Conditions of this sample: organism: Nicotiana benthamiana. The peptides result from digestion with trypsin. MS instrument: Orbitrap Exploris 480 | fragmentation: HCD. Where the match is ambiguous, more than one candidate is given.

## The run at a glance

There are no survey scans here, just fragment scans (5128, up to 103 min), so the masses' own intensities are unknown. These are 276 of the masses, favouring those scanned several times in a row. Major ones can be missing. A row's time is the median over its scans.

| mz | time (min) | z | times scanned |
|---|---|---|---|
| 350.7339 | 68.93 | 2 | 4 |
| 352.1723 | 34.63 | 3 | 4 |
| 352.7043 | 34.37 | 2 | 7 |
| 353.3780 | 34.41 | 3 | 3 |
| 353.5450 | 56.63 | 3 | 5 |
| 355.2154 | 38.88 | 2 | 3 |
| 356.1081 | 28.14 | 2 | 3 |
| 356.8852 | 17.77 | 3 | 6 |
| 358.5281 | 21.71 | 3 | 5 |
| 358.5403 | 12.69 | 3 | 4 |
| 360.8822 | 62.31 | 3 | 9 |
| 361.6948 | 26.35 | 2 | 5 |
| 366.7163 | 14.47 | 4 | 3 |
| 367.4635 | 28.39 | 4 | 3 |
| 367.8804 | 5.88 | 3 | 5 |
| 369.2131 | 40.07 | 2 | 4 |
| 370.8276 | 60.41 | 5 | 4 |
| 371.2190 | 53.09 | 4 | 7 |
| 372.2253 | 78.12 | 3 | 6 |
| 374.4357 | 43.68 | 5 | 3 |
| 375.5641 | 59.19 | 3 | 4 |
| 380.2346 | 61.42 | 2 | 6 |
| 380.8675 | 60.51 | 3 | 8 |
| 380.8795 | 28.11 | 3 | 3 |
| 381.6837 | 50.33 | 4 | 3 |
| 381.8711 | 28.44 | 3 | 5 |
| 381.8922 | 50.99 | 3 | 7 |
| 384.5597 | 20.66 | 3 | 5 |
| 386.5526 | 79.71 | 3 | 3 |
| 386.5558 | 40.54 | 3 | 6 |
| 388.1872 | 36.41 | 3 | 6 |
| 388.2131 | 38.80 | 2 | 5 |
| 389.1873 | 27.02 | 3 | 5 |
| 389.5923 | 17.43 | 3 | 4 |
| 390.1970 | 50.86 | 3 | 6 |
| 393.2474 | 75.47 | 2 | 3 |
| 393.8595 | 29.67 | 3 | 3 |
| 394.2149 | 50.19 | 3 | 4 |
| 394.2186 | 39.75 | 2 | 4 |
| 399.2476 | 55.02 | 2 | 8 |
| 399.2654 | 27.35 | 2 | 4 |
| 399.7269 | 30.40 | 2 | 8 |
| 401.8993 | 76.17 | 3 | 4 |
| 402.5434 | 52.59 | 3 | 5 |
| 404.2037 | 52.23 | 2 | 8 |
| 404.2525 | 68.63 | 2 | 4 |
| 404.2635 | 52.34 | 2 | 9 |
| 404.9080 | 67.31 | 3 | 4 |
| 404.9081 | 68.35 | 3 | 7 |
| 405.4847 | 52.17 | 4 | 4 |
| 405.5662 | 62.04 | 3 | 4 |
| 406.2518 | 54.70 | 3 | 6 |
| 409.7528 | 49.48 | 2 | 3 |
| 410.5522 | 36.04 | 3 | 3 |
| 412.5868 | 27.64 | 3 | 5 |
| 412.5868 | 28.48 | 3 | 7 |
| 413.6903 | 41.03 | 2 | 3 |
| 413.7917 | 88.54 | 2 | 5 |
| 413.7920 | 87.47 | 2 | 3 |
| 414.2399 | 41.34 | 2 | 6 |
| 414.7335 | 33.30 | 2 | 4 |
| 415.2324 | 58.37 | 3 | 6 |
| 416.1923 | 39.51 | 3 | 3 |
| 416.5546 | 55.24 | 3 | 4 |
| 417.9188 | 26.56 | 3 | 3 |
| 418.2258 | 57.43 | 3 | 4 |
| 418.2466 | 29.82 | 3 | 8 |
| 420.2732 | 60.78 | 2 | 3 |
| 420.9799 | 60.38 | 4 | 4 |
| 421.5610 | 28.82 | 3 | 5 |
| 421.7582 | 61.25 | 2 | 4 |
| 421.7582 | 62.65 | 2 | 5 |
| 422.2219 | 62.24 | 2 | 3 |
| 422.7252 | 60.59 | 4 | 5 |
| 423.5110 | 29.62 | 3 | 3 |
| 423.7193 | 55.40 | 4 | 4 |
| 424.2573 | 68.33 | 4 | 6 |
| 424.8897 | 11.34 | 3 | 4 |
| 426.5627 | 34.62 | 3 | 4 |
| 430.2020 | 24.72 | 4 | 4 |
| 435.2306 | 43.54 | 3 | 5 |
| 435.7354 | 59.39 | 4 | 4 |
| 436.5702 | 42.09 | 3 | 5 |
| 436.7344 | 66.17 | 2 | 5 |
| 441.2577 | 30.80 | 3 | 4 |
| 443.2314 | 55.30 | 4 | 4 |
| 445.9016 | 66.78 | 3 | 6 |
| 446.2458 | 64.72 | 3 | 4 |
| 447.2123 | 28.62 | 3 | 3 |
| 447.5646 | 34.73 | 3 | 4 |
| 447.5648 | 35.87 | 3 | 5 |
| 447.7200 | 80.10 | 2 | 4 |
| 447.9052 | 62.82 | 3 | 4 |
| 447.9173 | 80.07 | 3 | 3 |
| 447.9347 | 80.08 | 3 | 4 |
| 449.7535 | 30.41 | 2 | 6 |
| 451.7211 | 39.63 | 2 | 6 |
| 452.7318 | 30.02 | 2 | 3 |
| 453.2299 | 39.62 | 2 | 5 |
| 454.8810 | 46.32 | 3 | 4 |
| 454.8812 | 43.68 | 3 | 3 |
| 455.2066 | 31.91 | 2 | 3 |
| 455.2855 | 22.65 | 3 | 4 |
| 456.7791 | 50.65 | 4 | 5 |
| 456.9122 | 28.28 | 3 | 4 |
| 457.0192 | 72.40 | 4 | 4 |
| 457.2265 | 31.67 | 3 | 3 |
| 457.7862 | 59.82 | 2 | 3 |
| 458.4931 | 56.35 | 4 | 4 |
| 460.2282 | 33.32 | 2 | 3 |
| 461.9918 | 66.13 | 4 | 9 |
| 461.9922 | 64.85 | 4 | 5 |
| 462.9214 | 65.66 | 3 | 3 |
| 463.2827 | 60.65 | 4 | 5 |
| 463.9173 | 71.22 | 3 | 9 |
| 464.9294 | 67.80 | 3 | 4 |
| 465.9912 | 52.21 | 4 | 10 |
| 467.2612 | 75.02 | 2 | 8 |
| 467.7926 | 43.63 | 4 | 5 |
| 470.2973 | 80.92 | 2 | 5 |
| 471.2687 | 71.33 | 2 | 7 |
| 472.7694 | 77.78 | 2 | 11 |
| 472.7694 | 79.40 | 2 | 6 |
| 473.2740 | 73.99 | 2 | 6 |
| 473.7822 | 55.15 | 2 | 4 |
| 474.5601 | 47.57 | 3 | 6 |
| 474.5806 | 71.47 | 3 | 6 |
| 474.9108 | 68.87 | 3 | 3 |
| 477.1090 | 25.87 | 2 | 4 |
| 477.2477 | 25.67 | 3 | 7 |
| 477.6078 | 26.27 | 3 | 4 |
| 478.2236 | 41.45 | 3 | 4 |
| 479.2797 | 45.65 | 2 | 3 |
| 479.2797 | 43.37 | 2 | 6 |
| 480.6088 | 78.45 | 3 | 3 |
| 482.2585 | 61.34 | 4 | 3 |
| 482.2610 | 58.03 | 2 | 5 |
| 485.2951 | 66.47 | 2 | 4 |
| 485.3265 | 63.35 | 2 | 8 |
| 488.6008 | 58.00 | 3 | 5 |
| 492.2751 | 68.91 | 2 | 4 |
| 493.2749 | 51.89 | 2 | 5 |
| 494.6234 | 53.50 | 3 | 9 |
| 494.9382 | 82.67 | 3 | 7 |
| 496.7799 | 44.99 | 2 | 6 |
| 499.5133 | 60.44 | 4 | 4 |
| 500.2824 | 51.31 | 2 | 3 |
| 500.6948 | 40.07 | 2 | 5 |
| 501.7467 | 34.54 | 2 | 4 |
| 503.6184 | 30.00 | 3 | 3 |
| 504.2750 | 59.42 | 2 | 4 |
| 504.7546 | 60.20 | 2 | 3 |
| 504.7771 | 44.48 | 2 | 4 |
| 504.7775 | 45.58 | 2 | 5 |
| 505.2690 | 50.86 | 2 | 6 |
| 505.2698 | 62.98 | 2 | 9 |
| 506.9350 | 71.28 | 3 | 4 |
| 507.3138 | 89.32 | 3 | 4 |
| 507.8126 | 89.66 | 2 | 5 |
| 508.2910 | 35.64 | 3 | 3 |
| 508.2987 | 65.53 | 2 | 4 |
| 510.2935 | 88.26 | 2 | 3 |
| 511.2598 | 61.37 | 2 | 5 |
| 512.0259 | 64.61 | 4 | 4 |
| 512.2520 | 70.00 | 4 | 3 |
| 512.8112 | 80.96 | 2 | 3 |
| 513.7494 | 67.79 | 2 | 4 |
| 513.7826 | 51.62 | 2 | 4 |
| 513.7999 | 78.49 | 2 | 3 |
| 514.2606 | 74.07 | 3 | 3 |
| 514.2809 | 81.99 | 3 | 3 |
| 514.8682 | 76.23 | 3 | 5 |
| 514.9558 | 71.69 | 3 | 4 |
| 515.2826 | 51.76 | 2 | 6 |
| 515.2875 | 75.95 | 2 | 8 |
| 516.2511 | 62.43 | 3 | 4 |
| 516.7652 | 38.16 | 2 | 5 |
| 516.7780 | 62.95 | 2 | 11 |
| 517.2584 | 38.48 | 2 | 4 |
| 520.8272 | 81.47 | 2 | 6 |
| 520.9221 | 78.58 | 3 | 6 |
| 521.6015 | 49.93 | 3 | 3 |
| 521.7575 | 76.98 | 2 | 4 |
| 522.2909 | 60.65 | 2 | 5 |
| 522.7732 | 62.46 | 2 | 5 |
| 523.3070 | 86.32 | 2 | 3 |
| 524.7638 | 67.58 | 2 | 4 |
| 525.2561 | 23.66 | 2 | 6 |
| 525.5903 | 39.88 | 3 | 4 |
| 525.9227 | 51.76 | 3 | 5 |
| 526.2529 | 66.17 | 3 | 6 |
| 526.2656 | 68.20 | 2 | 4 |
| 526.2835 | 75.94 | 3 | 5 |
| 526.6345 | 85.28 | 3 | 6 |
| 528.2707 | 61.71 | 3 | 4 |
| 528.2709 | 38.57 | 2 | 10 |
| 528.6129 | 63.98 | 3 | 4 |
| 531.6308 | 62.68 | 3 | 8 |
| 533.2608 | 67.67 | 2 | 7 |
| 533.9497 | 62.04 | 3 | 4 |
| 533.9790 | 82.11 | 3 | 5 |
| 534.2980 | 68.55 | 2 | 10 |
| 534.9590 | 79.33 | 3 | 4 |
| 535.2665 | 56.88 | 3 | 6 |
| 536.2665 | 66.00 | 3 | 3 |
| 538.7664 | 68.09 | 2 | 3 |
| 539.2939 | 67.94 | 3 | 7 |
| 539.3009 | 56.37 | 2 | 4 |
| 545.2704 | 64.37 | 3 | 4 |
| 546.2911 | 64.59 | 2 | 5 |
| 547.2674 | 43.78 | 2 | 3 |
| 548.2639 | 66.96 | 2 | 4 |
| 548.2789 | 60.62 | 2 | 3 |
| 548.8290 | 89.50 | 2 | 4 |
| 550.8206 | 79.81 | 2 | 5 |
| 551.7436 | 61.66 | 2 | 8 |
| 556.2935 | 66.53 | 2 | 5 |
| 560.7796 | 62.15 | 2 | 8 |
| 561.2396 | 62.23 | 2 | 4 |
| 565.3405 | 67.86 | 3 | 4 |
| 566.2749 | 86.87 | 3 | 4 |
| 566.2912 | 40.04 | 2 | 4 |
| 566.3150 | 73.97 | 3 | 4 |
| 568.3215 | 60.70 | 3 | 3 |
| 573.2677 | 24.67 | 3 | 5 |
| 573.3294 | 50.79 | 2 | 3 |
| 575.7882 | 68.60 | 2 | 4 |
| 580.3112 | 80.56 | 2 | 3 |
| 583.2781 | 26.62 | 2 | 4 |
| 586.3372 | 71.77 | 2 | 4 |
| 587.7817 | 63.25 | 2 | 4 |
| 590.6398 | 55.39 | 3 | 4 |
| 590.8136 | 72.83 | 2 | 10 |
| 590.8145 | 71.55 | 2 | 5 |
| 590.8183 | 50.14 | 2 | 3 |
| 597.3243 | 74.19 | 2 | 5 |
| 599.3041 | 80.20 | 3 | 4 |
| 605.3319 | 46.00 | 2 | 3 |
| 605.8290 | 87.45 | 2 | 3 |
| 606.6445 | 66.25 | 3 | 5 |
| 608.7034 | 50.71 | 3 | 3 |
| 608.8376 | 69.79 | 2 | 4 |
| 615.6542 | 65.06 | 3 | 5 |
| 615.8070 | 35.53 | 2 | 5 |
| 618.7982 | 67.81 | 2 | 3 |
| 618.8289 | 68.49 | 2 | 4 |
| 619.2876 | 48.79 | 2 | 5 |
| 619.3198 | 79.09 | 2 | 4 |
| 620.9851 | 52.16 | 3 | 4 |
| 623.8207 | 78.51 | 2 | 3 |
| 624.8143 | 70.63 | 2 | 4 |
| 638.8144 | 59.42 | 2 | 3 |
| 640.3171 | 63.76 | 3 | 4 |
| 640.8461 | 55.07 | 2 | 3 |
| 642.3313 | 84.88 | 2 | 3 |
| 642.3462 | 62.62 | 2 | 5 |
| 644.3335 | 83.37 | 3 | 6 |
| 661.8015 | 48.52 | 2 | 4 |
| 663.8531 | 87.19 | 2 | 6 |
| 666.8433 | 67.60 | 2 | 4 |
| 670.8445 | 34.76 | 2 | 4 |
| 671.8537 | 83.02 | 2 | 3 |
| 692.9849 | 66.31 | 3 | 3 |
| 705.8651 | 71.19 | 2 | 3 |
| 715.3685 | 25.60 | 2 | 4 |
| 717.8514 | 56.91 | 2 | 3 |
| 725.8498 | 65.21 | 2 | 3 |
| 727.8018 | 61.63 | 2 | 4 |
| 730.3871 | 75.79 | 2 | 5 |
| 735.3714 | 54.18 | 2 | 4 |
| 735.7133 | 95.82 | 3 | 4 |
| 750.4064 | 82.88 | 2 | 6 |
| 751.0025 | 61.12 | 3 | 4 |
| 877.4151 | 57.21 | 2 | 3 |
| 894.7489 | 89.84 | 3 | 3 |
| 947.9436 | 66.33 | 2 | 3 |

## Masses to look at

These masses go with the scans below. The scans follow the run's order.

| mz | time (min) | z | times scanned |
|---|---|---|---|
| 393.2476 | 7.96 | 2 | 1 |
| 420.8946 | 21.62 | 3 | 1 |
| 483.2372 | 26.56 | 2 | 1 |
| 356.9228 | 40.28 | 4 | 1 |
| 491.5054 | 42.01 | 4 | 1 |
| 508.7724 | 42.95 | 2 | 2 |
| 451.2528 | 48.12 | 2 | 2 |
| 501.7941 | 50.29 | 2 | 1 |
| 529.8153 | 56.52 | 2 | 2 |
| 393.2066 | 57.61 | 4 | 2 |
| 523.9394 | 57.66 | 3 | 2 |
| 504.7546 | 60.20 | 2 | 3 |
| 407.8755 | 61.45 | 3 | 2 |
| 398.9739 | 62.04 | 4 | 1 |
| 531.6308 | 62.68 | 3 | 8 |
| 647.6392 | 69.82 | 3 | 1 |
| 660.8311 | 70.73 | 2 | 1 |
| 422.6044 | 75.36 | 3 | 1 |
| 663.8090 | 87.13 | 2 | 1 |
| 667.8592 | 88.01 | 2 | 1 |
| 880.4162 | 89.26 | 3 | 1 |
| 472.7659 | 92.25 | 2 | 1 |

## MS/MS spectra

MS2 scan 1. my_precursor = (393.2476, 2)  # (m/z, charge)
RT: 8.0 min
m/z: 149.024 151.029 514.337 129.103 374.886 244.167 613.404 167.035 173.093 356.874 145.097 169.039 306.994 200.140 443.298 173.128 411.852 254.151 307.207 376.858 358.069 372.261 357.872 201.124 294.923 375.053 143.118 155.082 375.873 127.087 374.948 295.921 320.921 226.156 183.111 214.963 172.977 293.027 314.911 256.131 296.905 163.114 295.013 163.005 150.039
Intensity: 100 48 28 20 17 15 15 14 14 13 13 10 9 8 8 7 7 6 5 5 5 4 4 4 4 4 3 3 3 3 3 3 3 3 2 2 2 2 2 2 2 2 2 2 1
Assigned peaks: 514.337 y5+, 129.103 y1-H2O+, 244.167 y2+, 613.404 y6+, 173.093 b2+, 145.097 a2+, 443.298 y4+, 254.151 b3-H2O+, 307.207 y6++, 372.261 y3+, 155.082 b2-H2O+, 226.156 y2-H2O+
Candidates:
#1 TAVAAKPK | very high, 99%

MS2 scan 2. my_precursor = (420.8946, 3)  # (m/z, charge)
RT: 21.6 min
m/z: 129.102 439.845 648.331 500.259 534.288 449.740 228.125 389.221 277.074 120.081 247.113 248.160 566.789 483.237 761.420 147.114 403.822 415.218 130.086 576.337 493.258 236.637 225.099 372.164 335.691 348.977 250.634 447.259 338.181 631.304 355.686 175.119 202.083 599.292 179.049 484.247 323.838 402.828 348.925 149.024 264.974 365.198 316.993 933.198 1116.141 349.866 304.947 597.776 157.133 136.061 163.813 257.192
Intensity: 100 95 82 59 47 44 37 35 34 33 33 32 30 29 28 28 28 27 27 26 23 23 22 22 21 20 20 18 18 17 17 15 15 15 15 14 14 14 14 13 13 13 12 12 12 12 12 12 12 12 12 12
Assigned peaks: 129.102 y1-H2O+, 648.331 y6+, 500.259 b4+, 534.288 y5+, 449.740 y8++, 120.081 immonium F, 248.160 y2+, 566.789 y10++, 483.237 b4-NH3+, 761.420 y7+, 147.114 y1+, 415.218 p-NH3+++, 130.086 y1-NH3+, 493.258 y9++, 225.099 internal SH, 372.164 internal FSH, 250.634 b4++, 447.259 y4+, 338.181 internal SHL, 631.304 y6-NH3+, 355.686 b6-NH3++, 202.083 internal NS, 484.247 y9-H2O++
Candidates:
#1 KFSHLNSAQTK | very high, 99%

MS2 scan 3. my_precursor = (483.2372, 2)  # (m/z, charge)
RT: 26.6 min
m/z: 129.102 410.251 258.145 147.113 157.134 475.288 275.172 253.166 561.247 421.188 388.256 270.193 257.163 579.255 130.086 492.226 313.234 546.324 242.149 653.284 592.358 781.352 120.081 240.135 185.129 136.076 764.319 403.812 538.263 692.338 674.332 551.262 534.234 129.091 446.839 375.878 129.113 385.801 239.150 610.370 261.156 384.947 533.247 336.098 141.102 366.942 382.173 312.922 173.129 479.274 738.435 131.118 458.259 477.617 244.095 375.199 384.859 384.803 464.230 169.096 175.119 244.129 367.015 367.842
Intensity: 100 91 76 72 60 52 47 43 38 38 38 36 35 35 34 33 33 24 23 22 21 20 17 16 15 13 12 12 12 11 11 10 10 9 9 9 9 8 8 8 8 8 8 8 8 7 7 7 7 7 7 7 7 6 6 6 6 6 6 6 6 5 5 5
Assigned peaks: 129.102 y1-H2O+, 147.113 y1+, 157.134 a2+, 130.086 y1-NH3+, 653.284 y5+, 781.352 y6+, 185.129 b2+, 136.076 immonium Y, 764.319 y6-NH3+, 538.263 y4+, 261.156 y2+, 382.173 y6-H2O++, 375.199 y3+, 244.129 y2-NH3+
Candidates:
#1 ALQDYNNK | very high, 99%

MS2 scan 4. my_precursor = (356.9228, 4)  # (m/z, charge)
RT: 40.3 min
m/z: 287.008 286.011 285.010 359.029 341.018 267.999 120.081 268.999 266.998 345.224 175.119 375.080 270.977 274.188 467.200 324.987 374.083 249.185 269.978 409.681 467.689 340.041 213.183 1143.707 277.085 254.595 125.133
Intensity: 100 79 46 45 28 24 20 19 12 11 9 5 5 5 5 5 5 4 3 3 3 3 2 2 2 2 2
Assigned peaks: 120.081 immonium F, 345.224 y3+, 175.119 y1+, 274.188 y2+, 409.681 b8++
Candidates:
#1 IGGHHSDNDFAVR | high, 90%

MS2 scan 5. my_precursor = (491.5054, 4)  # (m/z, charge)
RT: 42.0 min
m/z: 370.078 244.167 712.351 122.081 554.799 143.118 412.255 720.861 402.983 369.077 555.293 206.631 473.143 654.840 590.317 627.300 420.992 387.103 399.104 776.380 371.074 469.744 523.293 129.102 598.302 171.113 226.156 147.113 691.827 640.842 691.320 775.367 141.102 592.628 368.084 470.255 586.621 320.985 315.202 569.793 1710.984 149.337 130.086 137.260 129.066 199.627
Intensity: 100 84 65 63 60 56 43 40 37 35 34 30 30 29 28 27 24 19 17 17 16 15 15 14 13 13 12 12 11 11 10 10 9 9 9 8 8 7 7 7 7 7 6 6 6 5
Assigned peaks: 244.167 y2+, 712.351 b13++, 554.799 b10++, 143.118 a2+, 412.255 y4+, 206.631 y4++, 654.840 b12++, 590.317 b11++, 776.380 b14++, 523.293 y5-NH3+, 129.102 y1-H2O+, 598.302 y16+++, 171.113 b2+, 226.156 y2-H2O+, 147.113 y1+, 315.202 y3+, 130.086 y1-NH3+
Candidates:
#1 GLVRPAERNDAEDQPAPK | very high, 99%

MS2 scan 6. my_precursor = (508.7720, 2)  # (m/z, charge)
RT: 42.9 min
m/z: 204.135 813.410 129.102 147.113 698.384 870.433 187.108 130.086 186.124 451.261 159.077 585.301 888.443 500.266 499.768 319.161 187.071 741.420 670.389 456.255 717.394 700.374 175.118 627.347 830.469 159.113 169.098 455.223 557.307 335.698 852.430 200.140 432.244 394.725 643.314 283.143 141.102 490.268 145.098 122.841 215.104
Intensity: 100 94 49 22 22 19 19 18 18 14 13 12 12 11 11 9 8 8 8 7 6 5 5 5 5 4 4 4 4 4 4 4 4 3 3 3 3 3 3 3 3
Assigned peaks: 204.135 y2+, 813.410 b7+, 129.102 y1-H2O+, 147.113 y1+, 698.384 b6+, 870.433 b8+, 187.108 y2-NH3+, 130.086 y1-NH3+, 186.124 y2-H2O+, 451.261 y8++, 159.077 a2+, 585.301 b5+, 500.266 p-NH3++, 499.768 p-H2O++, 319.161 y3+, 187.071 b2+, 670.389 a6+, 456.255 b4+, 717.394 y6+, 830.469 y7+, 557.307 a5+, 852.430 b8-H2O+, 432.244 y4+
Candidates:
#1 DAIREIDGK | moderate, 70%
#2 DAIRELDGK | very low, 30%
These differ only by I and L, which have the same mass.

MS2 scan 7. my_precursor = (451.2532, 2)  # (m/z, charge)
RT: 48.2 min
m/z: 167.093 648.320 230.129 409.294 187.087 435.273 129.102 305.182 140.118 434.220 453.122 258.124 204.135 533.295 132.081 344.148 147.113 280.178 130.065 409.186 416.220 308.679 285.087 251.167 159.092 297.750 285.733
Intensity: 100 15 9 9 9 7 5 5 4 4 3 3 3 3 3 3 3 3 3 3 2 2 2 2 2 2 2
Assigned peaks: 129.102 y1-H2O+, 305.182 y3+, 434.220 y4+, 533.295 y5+, 147.113 y1+, 416.220 y4-H2O+
Candidates:
#1 GLTPVESAK | moderate, 80%

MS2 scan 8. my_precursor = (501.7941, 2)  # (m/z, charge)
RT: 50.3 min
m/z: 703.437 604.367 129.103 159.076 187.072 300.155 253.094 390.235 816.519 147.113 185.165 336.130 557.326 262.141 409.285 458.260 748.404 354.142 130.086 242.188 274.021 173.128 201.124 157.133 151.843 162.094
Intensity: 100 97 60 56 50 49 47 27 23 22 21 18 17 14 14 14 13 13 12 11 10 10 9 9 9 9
Assigned peaks: 703.437 y6+, 604.367 y5+, 129.103 y1-H2O+, 159.076 a2+, 187.072 b2+, 300.155 b3+, 390.235 y3+, 816.519 y7+, 147.113 y1+, 262.141 y2+, 458.260 internal TLKD, 130.086 y1-NH3+, 242.188 internal LK, 173.128 internal VT-CO, 201.124 internal VT
Candidates:
#1 DAIVTLKDK | high, 95%

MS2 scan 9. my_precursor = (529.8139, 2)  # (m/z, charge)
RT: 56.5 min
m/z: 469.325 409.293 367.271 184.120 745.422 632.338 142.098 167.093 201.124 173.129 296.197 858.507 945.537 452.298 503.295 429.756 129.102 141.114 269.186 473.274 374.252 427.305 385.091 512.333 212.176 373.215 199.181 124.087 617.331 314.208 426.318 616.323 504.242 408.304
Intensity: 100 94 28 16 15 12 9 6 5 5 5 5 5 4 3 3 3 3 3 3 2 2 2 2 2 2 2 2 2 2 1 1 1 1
Assigned peaks: 745.422 y6+, 632.338 y5+, 201.124 b2+, 173.129 a2+, 296.197 b3-H2O+, 858.507 y7+, 945.537 y8+, 503.295 y4+, 429.756 y7++, 129.102 y1-H2O+, 473.274 y8++, 374.252 y3+, 373.215 y6++, 314.208 b3+
Candidates:
#1 LSIIEEARK | very high, 98%

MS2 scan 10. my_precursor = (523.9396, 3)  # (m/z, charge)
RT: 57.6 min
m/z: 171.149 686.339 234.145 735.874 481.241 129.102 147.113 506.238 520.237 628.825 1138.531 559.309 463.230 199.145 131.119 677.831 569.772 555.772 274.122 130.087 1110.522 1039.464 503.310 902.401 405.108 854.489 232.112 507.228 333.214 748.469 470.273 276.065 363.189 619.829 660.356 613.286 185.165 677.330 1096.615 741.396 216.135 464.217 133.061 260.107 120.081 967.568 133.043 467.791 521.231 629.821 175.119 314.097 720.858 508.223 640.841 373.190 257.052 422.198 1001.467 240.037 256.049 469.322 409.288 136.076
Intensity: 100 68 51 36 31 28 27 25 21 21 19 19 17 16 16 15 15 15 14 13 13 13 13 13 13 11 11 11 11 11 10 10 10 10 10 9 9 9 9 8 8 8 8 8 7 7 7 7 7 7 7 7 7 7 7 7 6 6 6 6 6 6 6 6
Assigned peaks: 171.149 a2+, 686.339 y11++, 234.145 y2+, 735.874 y12++, 129.102 y1-H2O+, 147.113 y1+, 628.825 y10++, 199.145 b2+, 677.831 y11-NH3++, 130.087 y1-NH3+, 405.108 internal DC(cam)E, 854.489 y7+, 333.214 y3+, 470.273 y4+, 276.065 internal DC(cam), 677.330 y11-H2O++, 1096.615 y9+, 741.396 y6+, 216.135 y2-H2O+, 967.568 y8+, 133.043 immonium C(cam)
Candidates:
#1 VVDC(cam)EIIRDHVSK | very high, 99%

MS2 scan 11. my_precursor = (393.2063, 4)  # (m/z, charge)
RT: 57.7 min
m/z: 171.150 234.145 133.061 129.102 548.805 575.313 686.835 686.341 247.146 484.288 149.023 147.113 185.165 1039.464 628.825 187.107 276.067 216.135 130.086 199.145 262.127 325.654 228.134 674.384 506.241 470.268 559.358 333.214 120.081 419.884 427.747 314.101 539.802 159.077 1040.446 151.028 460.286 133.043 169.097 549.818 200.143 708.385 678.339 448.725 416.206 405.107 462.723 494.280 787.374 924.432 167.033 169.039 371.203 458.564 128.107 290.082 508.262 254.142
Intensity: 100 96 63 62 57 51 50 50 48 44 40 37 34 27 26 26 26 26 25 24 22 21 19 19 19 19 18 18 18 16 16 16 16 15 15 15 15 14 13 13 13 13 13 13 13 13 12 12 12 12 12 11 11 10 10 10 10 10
The same neutral mass as scan 10, in a different charge state and at about the same time. Recurring here: scan 10's b2+, y1+, y2+, y3+, y4+, y10++ and y11++.
Assigned peaks: 171.150 a2+, 234.145 y2+, 129.102 y1-H2O+, 548.805 y9++, 686.341 y11++, 484.288 y8++, 147.113 y1+, 628.825 y10++, 216.135 y2-H2O+, 130.086 y1-NH3+, 199.145 b2+, 470.268 y4+, 333.214 y3+, 427.747 y7++, 539.802 y9-H2O++, 133.043 immonium C(cam), 405.107 internal DC(cam)E, 371.203 y6++, 508.262 internal RDHV
Candidates:
#1 VVDC(cam)EIIRDHVSK | very high, 99%

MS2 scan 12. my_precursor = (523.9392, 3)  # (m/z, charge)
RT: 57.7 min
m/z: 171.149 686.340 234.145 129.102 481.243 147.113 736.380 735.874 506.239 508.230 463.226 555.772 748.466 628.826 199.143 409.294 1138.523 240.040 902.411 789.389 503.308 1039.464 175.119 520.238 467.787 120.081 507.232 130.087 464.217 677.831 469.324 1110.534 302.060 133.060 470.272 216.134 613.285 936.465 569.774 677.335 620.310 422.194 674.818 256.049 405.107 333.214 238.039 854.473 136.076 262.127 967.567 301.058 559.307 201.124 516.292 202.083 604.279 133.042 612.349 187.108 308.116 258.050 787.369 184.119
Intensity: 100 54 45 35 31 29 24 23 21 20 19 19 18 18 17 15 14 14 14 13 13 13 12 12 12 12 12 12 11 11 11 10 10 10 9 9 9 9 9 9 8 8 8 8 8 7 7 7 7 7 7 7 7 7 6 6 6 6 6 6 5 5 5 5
Same neutral mass as scan 11, in a different charge state and at about the same time. Recurring here: scan 11's b2+, y1+, y2+, y3+, y4+, y10++ and y11++.
Assigned peaks: 171.149 a2+, 686.340 y11++, 234.145 y2+, 129.102 y1-H2O+, 147.113 y1+, 736.380 y12++ isotope, 735.874 y12++, 628.826 y10++, 199.143 b2+, 130.087 y1-NH3+, 677.831 y11-NH3++, 470.272 y4+, 216.134 y2-H2O+, 677.335 y11-H2O++, 620.310 y10-NH3++, 405.107 internal DC(cam)E, 333.214 y3+, 967.567 y8+, 133.042 immonium C(cam)
Candidates:
#1 VVDC(cam)EIIRDHVSK | very high, 99%

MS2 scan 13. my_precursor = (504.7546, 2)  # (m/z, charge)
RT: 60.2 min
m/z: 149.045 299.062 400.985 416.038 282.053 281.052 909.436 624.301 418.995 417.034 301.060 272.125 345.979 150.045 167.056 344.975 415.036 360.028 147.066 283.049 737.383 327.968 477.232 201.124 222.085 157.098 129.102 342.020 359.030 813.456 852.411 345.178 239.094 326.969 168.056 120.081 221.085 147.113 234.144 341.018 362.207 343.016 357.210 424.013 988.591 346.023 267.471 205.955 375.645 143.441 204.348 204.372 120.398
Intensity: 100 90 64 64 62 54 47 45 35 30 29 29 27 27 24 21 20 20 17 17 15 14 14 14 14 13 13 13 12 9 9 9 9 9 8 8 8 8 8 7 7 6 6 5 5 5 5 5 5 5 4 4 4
Assigned peaks: 909.436 y8+, 624.301 y5+, 272.125 b3+, 737.383 y6+, 477.232 y4+, 157.098 b2+, 129.102 a2+, 852.411 y7+, 345.178 y3-NH3+, 120.081 immonium F, 147.113 y1+, 234.144 y2+, 362.207 y3+
Candidates:
#1 VGDIFDQSK | very high, 99%

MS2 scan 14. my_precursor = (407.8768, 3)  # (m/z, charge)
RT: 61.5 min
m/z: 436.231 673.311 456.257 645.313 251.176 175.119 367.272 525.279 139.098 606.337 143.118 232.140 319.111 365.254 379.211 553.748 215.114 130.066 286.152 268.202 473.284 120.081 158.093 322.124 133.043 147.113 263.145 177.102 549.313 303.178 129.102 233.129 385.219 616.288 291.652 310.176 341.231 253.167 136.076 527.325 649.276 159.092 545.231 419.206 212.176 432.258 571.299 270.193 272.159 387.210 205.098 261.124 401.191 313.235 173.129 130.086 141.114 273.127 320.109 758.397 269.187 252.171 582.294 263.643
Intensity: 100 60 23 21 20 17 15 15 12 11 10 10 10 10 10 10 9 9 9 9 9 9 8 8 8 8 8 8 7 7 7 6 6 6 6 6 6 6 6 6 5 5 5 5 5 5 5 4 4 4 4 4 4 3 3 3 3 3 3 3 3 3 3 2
Assigned peaks: 436.231 y4+, 673.311 b6+, 456.257 b4+, 645.313 a6+, 175.119 y1+, 606.337 y6+, 232.140 y2+, 379.211 y3+, 215.114 y2-NH3+, 120.081 immonium F, 158.093 y1-NH3+, 133.043 immonium C(cam), 177.102 internal GF-CO, 549.313 y5+, 616.288 b5+, 341.231 b3+, 253.167 b2-NH3+, 419.206 y4-NH3+, 270.193 b2+, 205.098 internal GF, 313.235 a3+
Candidates:
#1 RLADC(cam)GIGFGR | very high, 99%

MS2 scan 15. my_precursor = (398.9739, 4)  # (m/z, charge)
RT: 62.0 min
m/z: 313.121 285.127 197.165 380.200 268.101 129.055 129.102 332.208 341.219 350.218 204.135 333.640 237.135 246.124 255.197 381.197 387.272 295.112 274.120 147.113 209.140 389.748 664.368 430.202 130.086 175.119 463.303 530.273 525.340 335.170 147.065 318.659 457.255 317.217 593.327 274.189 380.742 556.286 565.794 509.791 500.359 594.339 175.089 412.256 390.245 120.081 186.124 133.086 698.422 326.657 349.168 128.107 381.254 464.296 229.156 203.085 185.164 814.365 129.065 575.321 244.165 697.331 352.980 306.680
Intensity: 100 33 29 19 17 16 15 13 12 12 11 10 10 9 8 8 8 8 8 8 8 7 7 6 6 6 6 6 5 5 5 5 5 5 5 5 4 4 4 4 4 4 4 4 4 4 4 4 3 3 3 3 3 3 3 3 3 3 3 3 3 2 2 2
Assigned peaks: 129.102 y1-H2O+, 332.208 b3-H2O+, 350.218 b3+, 204.135 y2+, 237.135 b2+, 147.113 y1+, 209.140 a2+, 130.086 y1-NH3+, 463.303 b4+, 530.273 y9++, 317.217 y3+, 565.794 y10++, 509.791 b9++, 186.124 y2-H2O+
Candidates:
#1 HVLLAVRNDEELGK | very high, 99%

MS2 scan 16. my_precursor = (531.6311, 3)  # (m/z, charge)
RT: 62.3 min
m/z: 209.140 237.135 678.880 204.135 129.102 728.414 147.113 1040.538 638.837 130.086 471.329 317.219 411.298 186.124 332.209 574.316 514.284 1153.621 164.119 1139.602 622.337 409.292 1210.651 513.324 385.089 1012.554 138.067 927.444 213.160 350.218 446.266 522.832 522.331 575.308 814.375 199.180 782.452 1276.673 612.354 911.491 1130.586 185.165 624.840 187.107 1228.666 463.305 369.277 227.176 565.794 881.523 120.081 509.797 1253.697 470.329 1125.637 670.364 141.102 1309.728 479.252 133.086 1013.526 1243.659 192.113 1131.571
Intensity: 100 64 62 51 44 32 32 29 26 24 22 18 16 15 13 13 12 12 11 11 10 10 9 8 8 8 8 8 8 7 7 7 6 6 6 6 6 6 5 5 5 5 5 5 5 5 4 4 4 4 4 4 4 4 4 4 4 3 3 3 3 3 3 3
Same neutral mass as scan 15, at another charge and at about the same time. Shared peaks include scan 15's b2+, b3+, b4+, b9++, y1+, y2+, y3+ and y10++.
Assigned peaks: 209.140 a2+, 237.135 b2+, 678.880 y12++, 204.135 y2+, 129.102 y1-H2O+, 728.414 y13++, 147.113 y1+, 638.837 b11++, 130.086 y1-NH3+, 317.219 y3+, 186.124 y2-H2O+, 332.209 b3-H2O+, 574.316 b10++, 622.337 y11++, 213.160 internal VL, 350.218 b3+, 446.266 y4+, 575.308 y5+, 199.180 internal LL-CO, 1276.673 b11+, 1130.586 y10+, 185.165 internal VL-CO, 187.107 y2-NH3+, 463.305 b4+, 227.176 internal LL, 565.794 y10++, 509.797 b9++, 670.364 y12-NH3++, 1243.659 y11+
Candidates:
#1 HVLLAVRNDEELGK | very high, 99%

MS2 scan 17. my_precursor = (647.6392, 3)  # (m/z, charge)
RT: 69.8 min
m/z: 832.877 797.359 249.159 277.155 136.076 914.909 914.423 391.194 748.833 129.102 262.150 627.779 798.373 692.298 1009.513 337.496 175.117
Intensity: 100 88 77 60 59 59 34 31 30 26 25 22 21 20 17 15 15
Assigned peaks: 832.877 y14++, 797.359 y13++, 249.159 a2+, 277.155 b2+, 136.076 immonium Y, 914.423 y15++, 391.194 y3+, 748.833 y12++, 262.150 y2+, 627.779 y10++, 692.298 y11++, 175.117 y1+
Candidates:
#1 IYAPLEAERDYNDESR | very high, 99%

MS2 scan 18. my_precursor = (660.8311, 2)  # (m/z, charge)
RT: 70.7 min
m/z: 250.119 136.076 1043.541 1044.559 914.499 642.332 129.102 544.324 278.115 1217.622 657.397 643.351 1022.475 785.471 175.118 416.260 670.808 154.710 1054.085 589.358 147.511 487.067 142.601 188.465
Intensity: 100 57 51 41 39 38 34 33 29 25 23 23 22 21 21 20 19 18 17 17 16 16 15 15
Assigned peaks: 250.119 a2+, 136.076 immonium Y, 1043.541 y8+, 914.499 y7+, 544.324 y4+, 278.115 b2+, 657.397 y5+, 785.471 y6+, 175.118 y1+, 416.260 y3+
Candidates:
#1 NYEEQLQQLR | very high, 99%

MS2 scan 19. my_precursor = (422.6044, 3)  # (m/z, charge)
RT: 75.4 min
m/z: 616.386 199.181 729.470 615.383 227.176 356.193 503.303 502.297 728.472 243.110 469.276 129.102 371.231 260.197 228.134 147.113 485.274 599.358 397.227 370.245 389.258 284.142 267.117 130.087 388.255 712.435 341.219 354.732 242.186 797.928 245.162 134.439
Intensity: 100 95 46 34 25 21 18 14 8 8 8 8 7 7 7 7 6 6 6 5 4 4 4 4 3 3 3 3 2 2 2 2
Assigned peaks: -
Candidates: not identified

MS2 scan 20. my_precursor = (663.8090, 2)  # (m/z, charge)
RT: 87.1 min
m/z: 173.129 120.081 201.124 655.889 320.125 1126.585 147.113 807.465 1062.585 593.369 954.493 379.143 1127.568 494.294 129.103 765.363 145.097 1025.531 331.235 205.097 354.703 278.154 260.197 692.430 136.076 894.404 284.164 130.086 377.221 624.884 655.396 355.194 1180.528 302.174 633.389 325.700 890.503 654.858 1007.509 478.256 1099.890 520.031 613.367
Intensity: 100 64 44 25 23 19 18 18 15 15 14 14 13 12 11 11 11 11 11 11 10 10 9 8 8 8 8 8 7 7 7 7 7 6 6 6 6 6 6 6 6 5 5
Assigned peaks: 120.081 immonium F, 320.125 b3+, 147.113 y1+, 129.103 y1-H2O+, 765.363 y6+, 205.097 b2+, 278.154 y2+, 894.404 y7+, 130.086 y1-NH3+, 377.221 y3+
Candidates:
#1 FGDLEDC(cam)IVMK | very high, 99%

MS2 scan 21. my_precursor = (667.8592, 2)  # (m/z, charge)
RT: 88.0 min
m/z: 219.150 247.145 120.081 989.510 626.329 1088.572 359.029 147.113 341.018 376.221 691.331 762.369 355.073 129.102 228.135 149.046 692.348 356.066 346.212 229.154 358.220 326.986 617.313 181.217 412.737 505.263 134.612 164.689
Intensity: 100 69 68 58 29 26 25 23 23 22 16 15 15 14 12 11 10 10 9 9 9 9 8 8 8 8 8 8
Assigned peaks: 219.150 a2+, 247.145 b2+, 120.081 immonium F, 989.510 y9+, 1088.572 y10+, 147.113 y1+, 376.221 y3+, 691.331 y5+, 762.369 y6+, 129.102 y1-H2O+, 228.135 internal GGL, 346.212 b3+, 505.263 y4+
Candidates:
#1 VFVGGLAWETQK | very high, 99%

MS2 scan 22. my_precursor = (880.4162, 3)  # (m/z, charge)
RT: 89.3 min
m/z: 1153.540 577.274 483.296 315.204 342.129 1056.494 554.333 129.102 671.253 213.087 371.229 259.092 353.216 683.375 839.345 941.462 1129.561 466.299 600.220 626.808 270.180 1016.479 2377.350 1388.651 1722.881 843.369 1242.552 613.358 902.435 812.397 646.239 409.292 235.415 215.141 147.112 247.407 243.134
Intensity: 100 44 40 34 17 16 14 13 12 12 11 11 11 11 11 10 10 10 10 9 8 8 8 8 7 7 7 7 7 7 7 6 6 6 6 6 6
Assigned peaks: 1153.540 y11+, 577.274 y11++, 483.296 y5+, 315.204 y3+, 342.129 internal PDE, 1056.494 y10+, 554.333 y6+, 129.102 a2+, 671.253 internal PDEEEA, 213.087 internal PD, 371.229 b4+, 259.092 internal EE, 353.216 b4-H2O+, 683.375 y7+, 941.462 y9+, 1129.561 b10+, 466.299 b5-H2O+, 600.220 internal PDEEE, 626.808 y12++, 270.180 b3+, 1016.479 b9+, 613.358 b6+, 902.435 b8+, 812.397 y15++, 215.141 internal IT, 147.112 y1+, 243.134 internal LE
Candidates:
#1 GVITLEEC(cam)NLEEVPDEEEAPAPAK | very high, 99%

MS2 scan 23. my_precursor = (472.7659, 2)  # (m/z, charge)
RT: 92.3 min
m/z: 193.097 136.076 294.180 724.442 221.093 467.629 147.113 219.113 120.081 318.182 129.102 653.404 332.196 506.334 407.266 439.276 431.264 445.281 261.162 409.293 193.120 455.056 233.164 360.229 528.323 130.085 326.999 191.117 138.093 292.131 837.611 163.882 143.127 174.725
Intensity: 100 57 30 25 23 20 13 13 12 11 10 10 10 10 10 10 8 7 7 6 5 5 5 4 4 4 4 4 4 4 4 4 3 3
Assigned peaks: 193.097 a2+, 136.076 immonium Y, 294.180 y2+, 724.442 y6+, 221.093 b2+, 147.113 y1+, 219.113 internal AF, 120.081 immonium F, 318.182 internal AFV, 129.102 y1-H2O+, 653.404 y5+, 506.334 y4+, 407.266 y3+, 431.264 internal AFVL, 261.162 internal LF, 233.164 internal LF-CO, 360.229 internal FVL, 130.085 y1-NH3+, 191.117 internal AF-CO, 292.131 b3+
Candidates:
#1 GYAFVLFK | very high, 99%

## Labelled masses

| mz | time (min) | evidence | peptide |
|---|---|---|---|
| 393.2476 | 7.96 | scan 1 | TAVAAKPK |
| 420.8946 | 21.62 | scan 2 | KFSHLNSAQTK |
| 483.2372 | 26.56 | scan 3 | ALQDYNNK |
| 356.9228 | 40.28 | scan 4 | IGGHHSDNDFAVR |
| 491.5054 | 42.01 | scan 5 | GLVRPAERNDAEDQPAPK |
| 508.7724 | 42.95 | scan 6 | DAIREIDGK (I or L uncertain) |
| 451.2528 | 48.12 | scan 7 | GLTPVESAK (uncertain) |
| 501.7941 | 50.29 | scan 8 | DAIVTLKDK |
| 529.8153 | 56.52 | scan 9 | LSIIEEARK |
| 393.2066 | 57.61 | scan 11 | VVDC(cam)EIIRDHVSK |
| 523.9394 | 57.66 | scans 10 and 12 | VVDC(cam)EIIRDHVSK |
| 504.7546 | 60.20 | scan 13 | VGDIFDQSK |
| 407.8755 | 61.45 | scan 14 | RLADC(cam)GIGFGR |
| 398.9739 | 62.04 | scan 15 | HVLLAVRNDEELGK |
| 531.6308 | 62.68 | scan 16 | HVLLAVRNDEELGK |
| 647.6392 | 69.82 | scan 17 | IYAPLEAERDYNDESR |
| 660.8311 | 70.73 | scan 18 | NYEEQLQQLR |
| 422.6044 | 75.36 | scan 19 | no label |
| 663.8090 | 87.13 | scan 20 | FGDLEDC(cam)IVMK |
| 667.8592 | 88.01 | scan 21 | VFVGGLAWETQK |
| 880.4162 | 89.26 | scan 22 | GVITLEEC(cam)NLEEVPDEEEAPAPAK |
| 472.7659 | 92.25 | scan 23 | GYAFVLFK |